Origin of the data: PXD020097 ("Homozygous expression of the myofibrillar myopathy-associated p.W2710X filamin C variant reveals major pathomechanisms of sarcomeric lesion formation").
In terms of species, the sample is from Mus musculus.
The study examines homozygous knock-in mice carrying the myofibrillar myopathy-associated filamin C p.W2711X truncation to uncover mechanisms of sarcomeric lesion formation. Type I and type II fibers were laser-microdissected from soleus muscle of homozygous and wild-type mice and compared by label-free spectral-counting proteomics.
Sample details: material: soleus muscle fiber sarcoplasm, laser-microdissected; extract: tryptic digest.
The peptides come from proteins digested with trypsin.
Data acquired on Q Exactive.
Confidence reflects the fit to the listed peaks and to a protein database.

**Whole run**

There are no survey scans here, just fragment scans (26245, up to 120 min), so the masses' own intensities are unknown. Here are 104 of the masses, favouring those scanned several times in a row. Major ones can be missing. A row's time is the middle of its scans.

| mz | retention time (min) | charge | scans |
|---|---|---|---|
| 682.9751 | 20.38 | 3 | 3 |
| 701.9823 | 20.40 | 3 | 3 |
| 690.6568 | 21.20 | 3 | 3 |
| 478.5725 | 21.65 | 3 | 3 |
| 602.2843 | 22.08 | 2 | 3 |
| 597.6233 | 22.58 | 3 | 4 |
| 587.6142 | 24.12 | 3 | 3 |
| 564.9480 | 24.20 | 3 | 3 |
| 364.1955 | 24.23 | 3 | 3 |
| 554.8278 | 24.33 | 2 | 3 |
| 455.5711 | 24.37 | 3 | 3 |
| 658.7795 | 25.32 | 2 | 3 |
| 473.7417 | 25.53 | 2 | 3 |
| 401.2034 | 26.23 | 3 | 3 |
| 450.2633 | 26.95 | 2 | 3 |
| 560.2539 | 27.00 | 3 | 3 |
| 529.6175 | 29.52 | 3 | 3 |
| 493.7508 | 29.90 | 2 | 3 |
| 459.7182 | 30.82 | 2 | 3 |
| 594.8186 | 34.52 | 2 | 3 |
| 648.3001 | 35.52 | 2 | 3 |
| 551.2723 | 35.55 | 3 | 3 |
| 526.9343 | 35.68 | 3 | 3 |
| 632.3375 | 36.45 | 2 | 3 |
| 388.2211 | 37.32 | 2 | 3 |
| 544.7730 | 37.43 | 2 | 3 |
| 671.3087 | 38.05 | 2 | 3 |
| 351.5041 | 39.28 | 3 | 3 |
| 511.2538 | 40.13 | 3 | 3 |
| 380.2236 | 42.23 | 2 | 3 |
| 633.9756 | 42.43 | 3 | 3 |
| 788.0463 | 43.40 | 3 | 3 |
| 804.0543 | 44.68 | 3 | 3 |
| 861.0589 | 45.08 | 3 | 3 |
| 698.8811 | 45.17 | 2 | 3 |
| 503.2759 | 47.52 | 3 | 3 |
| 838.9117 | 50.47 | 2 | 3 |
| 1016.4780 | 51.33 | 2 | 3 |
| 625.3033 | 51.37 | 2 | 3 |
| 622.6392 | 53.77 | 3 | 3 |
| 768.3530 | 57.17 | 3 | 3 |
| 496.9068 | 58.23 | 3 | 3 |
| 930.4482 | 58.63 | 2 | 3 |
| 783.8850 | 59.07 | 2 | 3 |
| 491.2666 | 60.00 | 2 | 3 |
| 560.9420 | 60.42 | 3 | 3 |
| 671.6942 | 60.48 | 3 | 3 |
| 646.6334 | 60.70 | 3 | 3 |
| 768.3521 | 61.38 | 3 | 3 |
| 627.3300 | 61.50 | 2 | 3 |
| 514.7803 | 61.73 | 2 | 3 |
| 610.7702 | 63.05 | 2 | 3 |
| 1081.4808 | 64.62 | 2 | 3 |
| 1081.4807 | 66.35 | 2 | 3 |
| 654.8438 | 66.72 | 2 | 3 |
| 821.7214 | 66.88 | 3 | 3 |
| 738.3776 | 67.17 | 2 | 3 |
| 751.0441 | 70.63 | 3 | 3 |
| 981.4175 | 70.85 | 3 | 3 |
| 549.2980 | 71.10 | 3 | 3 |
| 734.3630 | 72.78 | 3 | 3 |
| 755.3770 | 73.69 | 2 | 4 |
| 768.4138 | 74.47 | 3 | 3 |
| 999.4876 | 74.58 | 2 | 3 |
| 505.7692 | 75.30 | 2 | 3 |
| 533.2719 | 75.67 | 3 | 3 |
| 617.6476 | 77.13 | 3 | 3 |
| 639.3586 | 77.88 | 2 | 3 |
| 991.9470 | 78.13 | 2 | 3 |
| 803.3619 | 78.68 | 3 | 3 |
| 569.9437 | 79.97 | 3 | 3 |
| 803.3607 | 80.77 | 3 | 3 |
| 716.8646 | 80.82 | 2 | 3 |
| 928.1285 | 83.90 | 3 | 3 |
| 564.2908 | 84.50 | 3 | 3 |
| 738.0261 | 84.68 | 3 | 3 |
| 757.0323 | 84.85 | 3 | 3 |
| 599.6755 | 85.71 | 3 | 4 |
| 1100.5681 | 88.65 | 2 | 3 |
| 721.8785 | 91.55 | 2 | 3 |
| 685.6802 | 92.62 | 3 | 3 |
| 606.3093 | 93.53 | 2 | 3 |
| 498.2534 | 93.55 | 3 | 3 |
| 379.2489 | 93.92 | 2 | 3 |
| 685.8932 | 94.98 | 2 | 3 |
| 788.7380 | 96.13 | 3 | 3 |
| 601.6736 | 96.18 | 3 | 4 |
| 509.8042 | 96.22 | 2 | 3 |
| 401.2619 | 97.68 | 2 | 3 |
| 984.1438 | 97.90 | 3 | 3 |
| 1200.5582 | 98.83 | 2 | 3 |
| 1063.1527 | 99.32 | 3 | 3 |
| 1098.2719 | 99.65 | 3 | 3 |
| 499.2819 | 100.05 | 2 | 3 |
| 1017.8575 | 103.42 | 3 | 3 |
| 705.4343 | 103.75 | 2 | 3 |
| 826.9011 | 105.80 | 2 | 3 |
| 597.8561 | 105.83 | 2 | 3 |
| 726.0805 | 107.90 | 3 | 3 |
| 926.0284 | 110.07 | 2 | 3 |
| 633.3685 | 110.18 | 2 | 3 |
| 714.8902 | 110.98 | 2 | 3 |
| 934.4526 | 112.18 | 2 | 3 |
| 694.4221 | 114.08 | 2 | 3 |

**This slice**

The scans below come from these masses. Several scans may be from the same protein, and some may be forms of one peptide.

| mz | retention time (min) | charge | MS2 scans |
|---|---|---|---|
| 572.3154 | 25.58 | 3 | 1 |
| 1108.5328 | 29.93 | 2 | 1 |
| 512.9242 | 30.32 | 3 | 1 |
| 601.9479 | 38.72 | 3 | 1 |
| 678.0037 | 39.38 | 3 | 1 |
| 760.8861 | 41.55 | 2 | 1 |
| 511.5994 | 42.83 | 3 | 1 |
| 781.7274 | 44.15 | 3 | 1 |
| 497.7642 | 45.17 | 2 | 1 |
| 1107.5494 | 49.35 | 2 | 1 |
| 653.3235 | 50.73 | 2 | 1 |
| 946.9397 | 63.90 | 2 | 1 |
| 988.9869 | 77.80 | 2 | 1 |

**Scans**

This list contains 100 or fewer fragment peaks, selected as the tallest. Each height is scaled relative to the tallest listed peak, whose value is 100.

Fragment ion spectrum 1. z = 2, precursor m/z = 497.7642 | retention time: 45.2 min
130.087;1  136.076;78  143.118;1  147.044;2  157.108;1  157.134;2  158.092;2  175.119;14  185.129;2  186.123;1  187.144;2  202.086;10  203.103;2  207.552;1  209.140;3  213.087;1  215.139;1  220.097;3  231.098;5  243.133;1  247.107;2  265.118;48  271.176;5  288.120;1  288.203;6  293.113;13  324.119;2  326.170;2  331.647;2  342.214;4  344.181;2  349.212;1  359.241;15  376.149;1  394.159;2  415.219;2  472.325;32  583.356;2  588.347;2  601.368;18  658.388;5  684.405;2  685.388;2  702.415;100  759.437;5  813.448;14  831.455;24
Plausible peptides: {"YETELALR": 0.99}
Protein: Keratin, type I cuticular Ha2 (Krt32, Q62168) (or a close relative), a common contaminant
Matched peaks: y1 at 175.119; y2 at 288.203; y3 at 359.241; y4 at 472.325; y5 at 601.368; y6 at 702.415; y7 at 831.455; b2 at 293.113; b3 at 394.159; y1-18 at 157.108; y1-17 at 158.092; y2-17 at 271.176; y3-17 at 342.214; y5-18 at 583.356; y6-18 at 684.405; y6-17 at 685.388; y7-18 at 813.448; b3-18 at 376.149; a2 at 265.118; int. LA-28 at 157.134; int. LA at 185.129; int. ET-28 at 203.103; int. ET-18 at 213.087; int. EL-28 at 215.139; int. ET at 231.098; int. EL at 243.133; int. TEL-18 at 326.170; int. TEL at 344.181; int. TELA at 415.219; immonium Y at 136.076

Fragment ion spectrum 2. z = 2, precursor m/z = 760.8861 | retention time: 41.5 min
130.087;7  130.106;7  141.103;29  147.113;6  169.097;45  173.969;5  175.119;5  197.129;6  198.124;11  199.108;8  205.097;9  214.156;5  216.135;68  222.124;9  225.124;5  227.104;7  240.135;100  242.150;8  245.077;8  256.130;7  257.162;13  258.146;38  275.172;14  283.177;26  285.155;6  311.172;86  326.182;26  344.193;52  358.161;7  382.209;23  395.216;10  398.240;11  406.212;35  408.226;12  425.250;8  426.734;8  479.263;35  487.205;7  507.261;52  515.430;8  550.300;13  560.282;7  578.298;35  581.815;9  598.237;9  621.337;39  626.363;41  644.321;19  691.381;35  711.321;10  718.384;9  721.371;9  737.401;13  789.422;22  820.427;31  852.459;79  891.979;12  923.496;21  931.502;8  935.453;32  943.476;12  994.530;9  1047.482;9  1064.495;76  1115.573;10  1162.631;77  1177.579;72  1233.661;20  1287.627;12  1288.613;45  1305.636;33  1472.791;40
Plausible peptides: {"SKQLEDELATMQK": 0.99}
Protein: Tropomyosin alpha-3 chain (Tpm3, P21107)
Matched peaks: y1 at 147.113; y2 at 275.172; y3 at 406.212; y4 at 507.261; y5 at 578.298; y6 at 691.381; y7 at 820.427; y8 at 935.453; y9 at 1064.495; y10 at 1177.579; y11 at 1305.636; b2 at 216.135; b3 at 344.193; b8 at 943.476; y1-17 at 130.087; y2-18 at 257.162; y2-17 at 258.146; y5-18 at 560.282; y11-18 at 1287.627; y11-17 at 1288.613; y11-18(2+) at 644.321; b2-18 at 198.124; b2-17 at 199.108; b3-18 at 326.182; int. QL-28 at 214.156; int. QL at 242.150; int. ED at 245.077; int. LED at 358.161; int. LEDE at 487.205

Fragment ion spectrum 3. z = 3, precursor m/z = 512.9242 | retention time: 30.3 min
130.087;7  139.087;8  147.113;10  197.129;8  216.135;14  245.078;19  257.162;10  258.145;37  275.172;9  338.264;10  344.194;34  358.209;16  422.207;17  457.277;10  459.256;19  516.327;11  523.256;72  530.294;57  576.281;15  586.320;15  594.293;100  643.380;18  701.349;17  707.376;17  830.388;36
Against scan 2, this peptide measures about 15.99 Da heavier. Shared peaks include scan 2's b2, b3, y1 and y2. Shifted by that mass: scan 2's y3 to 422.207, y4 to 523.256, y5 to 594.293, y6 to 707.376.
Plausible peptides: {"SKQLEDELATM[Oxidation]QK": 0.99}
Protein: Tropomyosin alpha-3 chain (Tpm3, P21107)
Matched peaks: y1 at 147.113; y2 at 275.172; y3 at 422.207; y4 at 523.256; y5 at 594.293; y6 at 707.376; b2 at 216.135; b3 at 344.194; b4 at 457.277; b5 at 586.320; b6 at 701.349; b7 at 830.388; y1-17 at 130.087; y2-18 at 257.162; y2-17 at 258.145; y3-64 at 358.209; y4-64 at 459.256; y5-64 at 530.294; y5-18 at 576.281; y6-64 at 643.380; int. ED at 245.078

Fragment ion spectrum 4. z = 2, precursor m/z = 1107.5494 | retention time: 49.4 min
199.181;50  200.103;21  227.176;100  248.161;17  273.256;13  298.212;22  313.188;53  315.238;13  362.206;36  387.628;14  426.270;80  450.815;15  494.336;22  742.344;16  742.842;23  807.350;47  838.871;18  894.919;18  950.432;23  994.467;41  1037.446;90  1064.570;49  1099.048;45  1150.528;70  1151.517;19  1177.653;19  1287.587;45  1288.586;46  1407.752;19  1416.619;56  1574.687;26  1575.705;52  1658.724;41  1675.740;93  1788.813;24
Plausible peptides: {"ILAQITGTEHLTESENDNTK": 0.99}
Protein: Isoform 2 of PDZ and LIM domain protein 5 (Pdlim5, Q8CI51-2) (or a close relative)
Matched peaks: y2 at 248.161; y3 at 362.206; y7 at 807.350; y9 at 1037.446; y10 at 1150.528; y11 at 1287.587; y12 at 1416.619; y14 at 1574.687; y15 at 1675.740; y16 at 1788.813; y16(2+) at 894.919; y18(2+) at 994.467; b2 at 227.176; b3 at 298.212; b4 at 426.270; b10 at 1064.570; b11 at 1177.653; b13 at 1407.752; y15-17 at 1658.724; y17-17(2+) at 950.432; a2 at 199.181; p-17(2+) at 1099.048; int. AQ at 200.103; int. LAQ at 313.188; y11 M+1 at 1288.586

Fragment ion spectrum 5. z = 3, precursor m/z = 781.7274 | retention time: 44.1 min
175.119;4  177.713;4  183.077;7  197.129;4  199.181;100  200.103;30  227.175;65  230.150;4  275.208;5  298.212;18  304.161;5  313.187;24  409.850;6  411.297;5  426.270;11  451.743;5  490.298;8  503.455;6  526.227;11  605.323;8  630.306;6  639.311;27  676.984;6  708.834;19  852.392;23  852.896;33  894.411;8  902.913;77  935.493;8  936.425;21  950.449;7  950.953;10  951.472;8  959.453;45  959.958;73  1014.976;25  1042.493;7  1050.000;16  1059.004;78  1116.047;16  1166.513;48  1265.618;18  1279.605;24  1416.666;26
Relative to scan 4, this peptide measures about 129.08 Da heavier. Shared peaks include scan 4's b2, b3 and b4. Shifted by that mass, divided by the ion's charge: scan 4's y7 to 936.425 (y8 here), y9 to 1166.513 (y10 here), y10 to 1279.605 (y11 here), y11 to 1416.666 (y12 here), y16(2+) to 959.453 (y17(2+) here).
Plausible peptides: {"ILAQITGTEHLTESEN[Deamidated]DNTKK": 0.95}
Protein: Isoform 2 of PDZ and LIM domain protein 5 (Pdlim5, Q8CI51-2) (or a close relative)
Matched peaks: y2 at 275.208; y4 at 490.298; y5 at 605.323; y8 at 936.425; y10 at 1166.513; y11 at 1279.605; y12 at 1416.666; y12(2+) at 708.834; y15(2+) at 852.392; y16(2+) at 902.913; y17(2+) at 959.453; y19(2+) at 1059.004; b2 at 227.175; b3 at 298.212; b4 at 426.270; y17-18(2+) at 950.449; y18-17(2+) at 1014.976; y19-18(2+) at 1050.000; a2 at 199.181; int. AQ at 200.103; int. TK at 230.150; int. LAQ at 313.187; y15(2+) M+1 at 852.896; y17-18(2+) M+1 at 950.953; y17(2+) M+1 at 959.958

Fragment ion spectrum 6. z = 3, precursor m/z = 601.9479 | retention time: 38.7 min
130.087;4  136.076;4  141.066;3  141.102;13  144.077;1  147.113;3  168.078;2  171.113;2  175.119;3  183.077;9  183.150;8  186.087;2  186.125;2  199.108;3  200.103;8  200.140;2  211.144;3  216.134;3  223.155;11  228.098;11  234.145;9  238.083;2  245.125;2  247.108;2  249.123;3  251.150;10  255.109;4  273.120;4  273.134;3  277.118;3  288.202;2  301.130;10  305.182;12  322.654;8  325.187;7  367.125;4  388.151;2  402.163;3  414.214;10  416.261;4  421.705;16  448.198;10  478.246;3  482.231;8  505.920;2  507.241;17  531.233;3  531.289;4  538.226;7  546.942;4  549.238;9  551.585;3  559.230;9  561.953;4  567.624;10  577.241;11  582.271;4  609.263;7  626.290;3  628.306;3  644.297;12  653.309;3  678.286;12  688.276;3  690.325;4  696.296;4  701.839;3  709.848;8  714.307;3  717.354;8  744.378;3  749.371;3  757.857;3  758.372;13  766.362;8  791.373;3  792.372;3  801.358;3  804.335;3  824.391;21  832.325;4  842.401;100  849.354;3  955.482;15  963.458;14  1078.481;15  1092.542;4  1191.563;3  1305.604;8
Plausible peptides: {"[Carbamidomethyl]-NTEFYHIPTHSDASK": 0.75, "anything else": 0.25}
Protein: Isoform 2 of PDZ and LIM domain protein 5 (Pdlim5, Q8CI51-2) (or a close relative), if the peptide is right
Matched peaks: y1 at 147.113; y2 at 234.145; y3 at 305.182; y5 at 507.241; y6 at 644.297; y6(2+) at 322.654; y8 at 842.401; y8(2+) at 421.705; y9 at 955.482; y9(2+) at 478.246; y10 at 1092.542; y11(2+) at 628.306; y12(2+) at 701.839; y13(2+) at 766.362; b2 at 273.120; b3 at 402.163; b6 at 849.354; y1-17 at 130.087; y2-18 at 216.134; y6-18 at 626.290; y8-18 at 824.391; y13-17(2+) at 757.857; b2-18 at 255.109; b6-17 at 832.325; a1 at 144.077; a2 at 245.125; int. PT-28 at 171.113; int. IP-28 at 183.150; int. PT at 199.108; int. IP at 211.144; int. HI-28 at 223.155; int. EF-28 at 249.123; int. HI at 251.150; int. YH-28 at 273.134; int. EF at 277.118; int. YH at 301.130; int. YHI at 414.214; int. FYH at 448.198; int. PTHSD at 538.226; int. EFYH at 577.241; int. PTHSDA at 609.263; immonium Y at 136.076

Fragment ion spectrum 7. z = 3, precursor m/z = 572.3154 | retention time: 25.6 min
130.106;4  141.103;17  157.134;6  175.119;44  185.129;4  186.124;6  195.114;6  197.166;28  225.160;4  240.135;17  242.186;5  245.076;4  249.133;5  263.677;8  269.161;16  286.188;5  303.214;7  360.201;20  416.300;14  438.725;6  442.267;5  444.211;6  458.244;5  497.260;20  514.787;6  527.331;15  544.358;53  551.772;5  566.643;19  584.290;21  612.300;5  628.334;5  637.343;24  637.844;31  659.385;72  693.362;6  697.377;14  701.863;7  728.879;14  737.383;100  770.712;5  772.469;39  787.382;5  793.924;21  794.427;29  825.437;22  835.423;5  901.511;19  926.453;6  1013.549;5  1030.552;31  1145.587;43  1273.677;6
Plausible peptides: no confident match

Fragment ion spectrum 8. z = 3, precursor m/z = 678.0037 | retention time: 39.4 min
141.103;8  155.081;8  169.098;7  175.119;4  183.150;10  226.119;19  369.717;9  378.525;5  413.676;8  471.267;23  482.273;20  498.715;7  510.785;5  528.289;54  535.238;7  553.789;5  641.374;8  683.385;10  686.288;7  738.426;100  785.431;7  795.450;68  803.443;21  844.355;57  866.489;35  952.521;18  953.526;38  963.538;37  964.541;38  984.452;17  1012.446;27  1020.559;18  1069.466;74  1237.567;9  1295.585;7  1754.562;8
Plausible peptides: {"[Carbamidomethyl]-NGDRGETGPAGPAGPIGPAGAR": 0.60, "NGDRGE[Carbamidomethyl]TGPAGPAGPIGPAGAR": 0.05, "anything else": 0.35}
Same sequence; the site is what is uncertain.
Protein: Collagen alpha-1(I) chain (Col1a1, P11087), if the peptide is right
Matched peaks, taking the likeliest candidate: y1 at 175.119; y5 at 471.267; y6 at 528.289; y7 at 641.374; y8 at 738.426; y8(2+) at 369.717; y9 at 795.450; y10 at 866.489; y11 at 963.538; y11(2+) at 482.273; y12 at 1020.559; y12(2+) at 510.785; b6 at 686.288; b8 at 844.355; b10 at 1012.446; b11 at 1069.466; b11(2+) at 535.238; b13 at 1237.567; b8-18(2+) at 413.676; a10 at 984.452; int. PA-28 at 141.103; int. GP at 155.081; int. PA at 169.098; int. GPA at 226.119; y11 M+1 at 964.541

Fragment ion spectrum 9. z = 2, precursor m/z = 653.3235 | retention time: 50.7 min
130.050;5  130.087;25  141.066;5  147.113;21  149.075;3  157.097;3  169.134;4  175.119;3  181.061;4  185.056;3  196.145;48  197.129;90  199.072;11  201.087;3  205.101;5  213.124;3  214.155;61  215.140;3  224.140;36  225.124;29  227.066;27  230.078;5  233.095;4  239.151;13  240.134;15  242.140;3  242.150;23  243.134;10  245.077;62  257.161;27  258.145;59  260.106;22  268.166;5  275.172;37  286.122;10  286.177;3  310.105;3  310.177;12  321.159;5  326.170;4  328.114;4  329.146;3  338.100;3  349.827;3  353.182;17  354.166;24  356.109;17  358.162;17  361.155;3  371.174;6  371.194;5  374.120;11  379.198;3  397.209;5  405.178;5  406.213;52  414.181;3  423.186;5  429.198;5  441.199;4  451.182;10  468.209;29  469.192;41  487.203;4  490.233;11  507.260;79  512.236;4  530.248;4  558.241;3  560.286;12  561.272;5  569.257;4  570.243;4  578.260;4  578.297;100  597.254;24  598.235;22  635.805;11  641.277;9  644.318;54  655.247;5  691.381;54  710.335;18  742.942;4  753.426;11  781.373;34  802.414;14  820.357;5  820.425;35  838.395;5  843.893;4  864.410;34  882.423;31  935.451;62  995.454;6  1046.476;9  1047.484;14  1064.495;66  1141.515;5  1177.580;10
Compared with scan 2, this peptide measures about 215.13 Da lighter. The peaks in common include that scan's y3, y4, y5, y6, y7, y8, y9 and y10.
Plausible peptides: {"QLEDELATMQK": 0.99}
Protein: Tropomyosin alpha-3 chain (Tpm3, P21107)
Matched peaks: y1 at 147.113; y2 at 275.172; y3 at 406.213; y4 at 507.260; y5 at 578.297; y6 at 691.381; y7 at 820.425; y8 at 935.451; y9 at 1064.495; y10 at 1177.580; b2 at 242.150; b3 at 371.194; y1-17 at 130.087; y2-18 at 257.161; y2-17 at 258.145; y4-17 at 490.233; y5-18 at 560.286; y5-17 at 561.272; y7-18 at 802.414; y9-18 at 1046.476; b2-18 at 224.140; b2-17 at 225.124; b3-18 at 353.182; b3-17 at 354.166; b4-18 at 468.209; b4-17 at 469.192; b5-18 at 597.254; b5-17 at 598.235; b6-18 at 710.335; b7-18 at 781.373; b8-18 at 882.423; b10-18 at 1141.515; a2 at 214.155; p-18(2+) at 644.318; int. TM-28 at 205.101; int. LE-28 at 215.140; int. ED-18 at 227.066; int. TM at 233.095; int. LE at 243.134; int. ED at 245.077; int. MQ at 260.106; int. LAT-18 at 268.166; int. LAT at 286.177; int. EDE-18 at 356.109; int. LED at 358.162; int. TMQ at 361.155; int. EDE at 374.120; int. DELA at 429.198; int. LEDE at 487.203

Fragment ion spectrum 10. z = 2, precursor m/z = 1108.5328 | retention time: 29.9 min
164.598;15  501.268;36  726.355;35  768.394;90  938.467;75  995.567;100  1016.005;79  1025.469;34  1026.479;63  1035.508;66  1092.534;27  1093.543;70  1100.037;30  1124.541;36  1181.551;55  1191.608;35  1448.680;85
Plausible peptides: {"GETGPAGRP[Oxidation]GEVGPP[Oxidation]GPP[Oxidation]GPAGEK": 0.35, "anything else": 0.65}
Protein: Collagen alpha-1(I) chain (Col1a1, P11087), if the peptide is right
Matched peaks: y5 at 501.268; y8 at 768.394; y10 at 938.467; y11 at 1035.508; y12 at 1092.534; y13 at 1191.608; b8 at 726.355; b11 at 1025.469; b12 at 1124.541; b13 at 1181.551; b16 at 1448.680; b23-18(2+) at 1026.479; p-17(2+) at 1100.037

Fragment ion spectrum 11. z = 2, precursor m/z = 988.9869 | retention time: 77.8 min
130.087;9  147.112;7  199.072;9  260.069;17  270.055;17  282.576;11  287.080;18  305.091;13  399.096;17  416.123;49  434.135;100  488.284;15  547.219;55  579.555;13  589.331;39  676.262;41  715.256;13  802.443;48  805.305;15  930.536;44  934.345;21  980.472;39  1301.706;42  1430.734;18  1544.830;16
Plausible peptides: {"[Carbamidomethyl]-C[Carbamidomethyl]SELEEELKNVTNNLK": 0.75, "anything else": 0.25}
Protein: Tropomyosin alpha-3 chain (Tpm3, P21107), if the peptide is right
Matched peaks: y1 at 147.112; y4 at 488.284; y5 at 589.331; y7 at 802.443; y8 at 930.536; y11 at 1301.706; b2 at 305.091; b3 at 434.135; b4 at 547.219; b5 at 676.262; b6 at 805.305; b7 at 934.345; y1-17 at 130.087; b2-18 at 287.080; b3-18 at 416.123; p-17(2+) at 980.472

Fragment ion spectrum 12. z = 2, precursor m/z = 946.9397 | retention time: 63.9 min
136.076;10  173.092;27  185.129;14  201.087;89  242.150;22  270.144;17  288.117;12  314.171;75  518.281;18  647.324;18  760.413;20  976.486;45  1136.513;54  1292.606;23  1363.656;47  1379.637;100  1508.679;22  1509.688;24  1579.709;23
Plausible peptides: {"AELAESK[Formyl]C[Carbamidomethyl]SELEEELK": 0.90}
Protein: Tropomyosin alpha-3 chain (Tpm3, P21107)
Matched peaks: y4 at 518.281; y5 at 647.324; y6 at 760.413; y8 at 976.486; y9 at 1136.513; y10 at 1292.606; y11 at 1379.637; y12 at 1508.679; y13 at 1579.709; b2 at 201.087; b3 at 314.171; a2 at 173.092; int. LA at 185.129; int. AES at 288.117; y12 M+1 at 1509.688

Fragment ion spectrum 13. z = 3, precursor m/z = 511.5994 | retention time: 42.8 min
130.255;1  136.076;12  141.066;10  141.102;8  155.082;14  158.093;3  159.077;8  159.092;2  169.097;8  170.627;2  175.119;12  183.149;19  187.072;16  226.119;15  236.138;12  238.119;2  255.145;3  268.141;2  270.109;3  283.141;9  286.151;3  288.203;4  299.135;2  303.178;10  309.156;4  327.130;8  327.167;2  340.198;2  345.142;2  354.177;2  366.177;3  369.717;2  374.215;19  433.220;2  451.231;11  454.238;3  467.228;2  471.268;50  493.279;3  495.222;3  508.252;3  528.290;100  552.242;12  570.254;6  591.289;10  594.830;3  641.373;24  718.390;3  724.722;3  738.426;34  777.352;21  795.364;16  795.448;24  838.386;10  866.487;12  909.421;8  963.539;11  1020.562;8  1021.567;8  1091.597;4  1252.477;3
Plausible peptides: {"GETGPAGPAGPIGPAGAR": 0.99}
Protein: Collagen alpha-1(I) chain (Col1a1, P11087)
Matched peaks: y1 at 175.119; y3 at 303.178; y4 at 374.215; y5 at 471.268; y5(2+) at 236.138; y6 at 528.290; y7 at 641.373; y8 at 738.426; y8(2+) at 369.717; y9 at 795.448; y10 at 866.487; y11 at 963.539; y12 at 1020.562; y13 at 1091.597; y14(2+) at 594.830; b2 at 187.072; b4 at 345.142; b7 at 570.254; b10 at 795.364; y1-17 at 158.093; y3-17 at 286.151; y5-17 at 454.238; b3-18 at 270.109; b4-18 at 327.130; b6-18 at 495.222; b7-18 at 552.242; b10-18 at 777.352; a2 at 159.077; int. PA-28 at 141.102; int. GP at 155.082; int. PA at 169.097; int. GPA at 226.119; int. GPAG at 283.141; int. TGPA at 327.167; int. PAGPAG at 451.231; int. PAGPIG at 493.279; y12 M+1 at 1021.567

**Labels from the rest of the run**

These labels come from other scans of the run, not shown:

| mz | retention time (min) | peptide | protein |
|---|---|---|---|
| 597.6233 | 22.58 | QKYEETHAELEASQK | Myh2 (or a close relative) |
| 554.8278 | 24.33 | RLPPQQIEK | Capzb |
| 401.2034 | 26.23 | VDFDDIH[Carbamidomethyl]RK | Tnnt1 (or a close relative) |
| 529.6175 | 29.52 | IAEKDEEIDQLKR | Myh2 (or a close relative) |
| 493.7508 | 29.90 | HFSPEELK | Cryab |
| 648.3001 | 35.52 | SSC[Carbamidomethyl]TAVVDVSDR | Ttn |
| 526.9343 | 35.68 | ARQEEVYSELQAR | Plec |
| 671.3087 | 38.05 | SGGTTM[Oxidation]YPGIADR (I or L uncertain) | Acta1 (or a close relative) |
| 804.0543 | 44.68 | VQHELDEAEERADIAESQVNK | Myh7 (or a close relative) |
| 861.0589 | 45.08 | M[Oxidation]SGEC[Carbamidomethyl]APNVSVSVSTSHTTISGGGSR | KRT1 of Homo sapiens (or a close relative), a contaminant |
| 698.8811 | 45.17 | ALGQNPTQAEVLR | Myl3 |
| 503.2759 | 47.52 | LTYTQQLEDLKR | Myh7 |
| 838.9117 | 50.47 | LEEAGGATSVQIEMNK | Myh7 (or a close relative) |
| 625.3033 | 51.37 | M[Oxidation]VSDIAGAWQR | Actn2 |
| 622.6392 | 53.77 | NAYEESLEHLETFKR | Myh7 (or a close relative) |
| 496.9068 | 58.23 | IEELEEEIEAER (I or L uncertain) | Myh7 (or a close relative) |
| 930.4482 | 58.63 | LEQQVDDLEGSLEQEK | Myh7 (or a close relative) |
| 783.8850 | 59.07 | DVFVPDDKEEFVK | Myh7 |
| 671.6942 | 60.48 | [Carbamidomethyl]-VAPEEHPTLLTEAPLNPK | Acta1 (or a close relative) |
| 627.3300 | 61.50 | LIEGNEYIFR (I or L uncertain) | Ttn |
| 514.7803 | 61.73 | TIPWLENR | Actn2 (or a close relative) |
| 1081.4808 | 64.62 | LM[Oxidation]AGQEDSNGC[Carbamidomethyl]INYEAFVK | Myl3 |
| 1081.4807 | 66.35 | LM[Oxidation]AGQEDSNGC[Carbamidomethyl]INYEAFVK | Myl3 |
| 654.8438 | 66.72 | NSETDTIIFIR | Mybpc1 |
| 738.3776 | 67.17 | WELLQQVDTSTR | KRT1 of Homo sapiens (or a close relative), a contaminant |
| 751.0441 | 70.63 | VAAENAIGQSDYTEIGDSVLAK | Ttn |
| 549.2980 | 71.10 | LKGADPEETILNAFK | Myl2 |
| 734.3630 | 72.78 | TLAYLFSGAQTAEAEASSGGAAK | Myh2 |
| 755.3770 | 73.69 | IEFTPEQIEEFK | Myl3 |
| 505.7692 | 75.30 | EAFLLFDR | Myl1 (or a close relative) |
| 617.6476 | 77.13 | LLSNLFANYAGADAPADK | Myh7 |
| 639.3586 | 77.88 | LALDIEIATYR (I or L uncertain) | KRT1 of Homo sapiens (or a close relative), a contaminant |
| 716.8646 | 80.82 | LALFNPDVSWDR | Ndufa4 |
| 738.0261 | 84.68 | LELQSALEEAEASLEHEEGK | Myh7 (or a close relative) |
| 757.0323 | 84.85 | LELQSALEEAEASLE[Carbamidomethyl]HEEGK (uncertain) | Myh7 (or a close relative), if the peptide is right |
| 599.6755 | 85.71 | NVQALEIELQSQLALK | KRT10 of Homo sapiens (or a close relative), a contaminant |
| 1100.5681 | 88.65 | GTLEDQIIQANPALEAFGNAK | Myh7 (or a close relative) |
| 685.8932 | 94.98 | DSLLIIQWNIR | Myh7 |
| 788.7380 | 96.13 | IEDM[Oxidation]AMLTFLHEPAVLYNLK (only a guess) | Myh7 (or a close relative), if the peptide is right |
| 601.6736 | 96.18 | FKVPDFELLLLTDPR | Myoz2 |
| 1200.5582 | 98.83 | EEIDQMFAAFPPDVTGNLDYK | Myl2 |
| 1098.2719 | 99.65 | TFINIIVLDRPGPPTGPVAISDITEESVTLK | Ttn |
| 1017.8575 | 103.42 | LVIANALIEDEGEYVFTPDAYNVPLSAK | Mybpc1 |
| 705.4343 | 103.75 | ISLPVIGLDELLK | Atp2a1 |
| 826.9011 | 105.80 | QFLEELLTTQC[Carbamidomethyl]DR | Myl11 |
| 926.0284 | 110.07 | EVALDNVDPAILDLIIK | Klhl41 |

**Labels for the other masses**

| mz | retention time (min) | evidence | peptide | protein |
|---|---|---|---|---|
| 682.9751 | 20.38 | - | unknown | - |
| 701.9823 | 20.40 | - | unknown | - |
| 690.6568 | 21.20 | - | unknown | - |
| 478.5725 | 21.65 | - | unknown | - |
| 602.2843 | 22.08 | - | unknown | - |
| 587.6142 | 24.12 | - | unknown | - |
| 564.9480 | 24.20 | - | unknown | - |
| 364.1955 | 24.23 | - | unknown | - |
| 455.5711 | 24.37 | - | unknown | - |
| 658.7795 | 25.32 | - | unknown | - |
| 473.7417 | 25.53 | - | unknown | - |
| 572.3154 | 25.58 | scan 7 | unknown | - |
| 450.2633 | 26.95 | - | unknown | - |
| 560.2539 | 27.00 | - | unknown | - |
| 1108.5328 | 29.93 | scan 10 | GETGPAGRP[Oxidation]GEVGPP[Oxidation]GPP[Oxidation]GPAGEK (only a guess) | Col1a1, if the peptide is right |
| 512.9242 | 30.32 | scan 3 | SKQLEDELATM[Oxidation]QK | Tpm3 |
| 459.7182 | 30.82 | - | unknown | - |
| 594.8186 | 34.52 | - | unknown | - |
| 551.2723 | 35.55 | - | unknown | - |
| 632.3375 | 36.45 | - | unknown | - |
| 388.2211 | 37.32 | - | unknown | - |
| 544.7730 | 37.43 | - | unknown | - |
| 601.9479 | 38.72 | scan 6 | [Carbamidomethyl]-NTEFYHIPTHSDASK (uncertain) | Pdlim5 (or a close relative), if the peptide is right |
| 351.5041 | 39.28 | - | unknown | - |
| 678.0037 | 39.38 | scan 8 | [Carbamidomethyl]-NGDRGETGPAGPAGPIGPAGAR (uncertain) | Col1a1, if the peptide is right |
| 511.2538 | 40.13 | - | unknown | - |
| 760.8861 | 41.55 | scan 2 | SKQLEDELATMQK | Tpm3 |
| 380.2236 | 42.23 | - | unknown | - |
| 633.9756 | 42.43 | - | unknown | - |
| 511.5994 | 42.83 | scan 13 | GETGPAGPAGPIGPAGAR | Col1a1 |
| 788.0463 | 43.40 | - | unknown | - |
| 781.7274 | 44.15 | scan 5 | ILAQITGTEHLTESEN[Deamidated]DNTKK | Pdlim5 (or a close relative) |
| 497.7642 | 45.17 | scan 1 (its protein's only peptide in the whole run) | YETELALR | Krt32 (or a close relative), a contaminant (rests on one peptide) |
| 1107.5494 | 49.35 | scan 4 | ILAQITGTEHLTESENDNTK | Pdlim5 (or a close relative) |
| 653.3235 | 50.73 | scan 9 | QLEDELATMQK | Tpm3 |
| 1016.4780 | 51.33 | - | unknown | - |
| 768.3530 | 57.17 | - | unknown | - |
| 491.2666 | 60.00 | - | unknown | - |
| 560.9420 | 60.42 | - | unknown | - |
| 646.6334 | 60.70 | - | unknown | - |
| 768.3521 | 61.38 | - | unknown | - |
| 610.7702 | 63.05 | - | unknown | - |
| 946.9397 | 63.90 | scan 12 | AELAESK[Formyl]C[Carbamidomethyl]SELEEELK | Tpm3 |
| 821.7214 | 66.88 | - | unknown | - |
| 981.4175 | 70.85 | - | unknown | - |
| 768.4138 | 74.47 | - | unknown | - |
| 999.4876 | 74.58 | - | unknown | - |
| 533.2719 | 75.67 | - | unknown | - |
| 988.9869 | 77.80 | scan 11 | [Carbamidomethyl]-C[Carbamidomethyl]SELEEELKNVTNNLK (uncertain) | Tpm3, if the peptide is right |
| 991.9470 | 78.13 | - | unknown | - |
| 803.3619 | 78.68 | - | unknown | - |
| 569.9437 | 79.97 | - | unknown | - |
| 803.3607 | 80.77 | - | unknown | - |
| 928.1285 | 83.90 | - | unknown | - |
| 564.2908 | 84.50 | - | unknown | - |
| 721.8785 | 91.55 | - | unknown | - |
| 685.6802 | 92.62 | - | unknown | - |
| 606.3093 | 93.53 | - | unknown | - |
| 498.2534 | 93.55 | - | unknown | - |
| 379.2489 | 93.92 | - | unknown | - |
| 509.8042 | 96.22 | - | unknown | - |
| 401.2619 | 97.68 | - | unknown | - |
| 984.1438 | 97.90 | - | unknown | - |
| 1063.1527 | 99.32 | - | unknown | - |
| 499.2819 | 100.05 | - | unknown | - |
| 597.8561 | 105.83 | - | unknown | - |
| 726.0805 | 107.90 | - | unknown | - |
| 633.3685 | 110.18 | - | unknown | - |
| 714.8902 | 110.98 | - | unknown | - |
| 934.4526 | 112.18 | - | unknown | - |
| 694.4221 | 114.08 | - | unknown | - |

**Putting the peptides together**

- Scans 2, 3, 9 and 12: 3 peptides of Tropomyosin alpha-3 chain (Tpm3, P21107). These scans cover residues 37-49 and 184-199 of its 285 residues. Scan 11 may belong here too.
- Scans 4 and 5: 2 peptides of Isoform 2 of PDZ and LIM domain protein 5 (Pdlim5, Q8CI51-2). These scans cover residues 285-305 of its 337 residues. Each could also come from a close relative. Scan 6 may belong here too.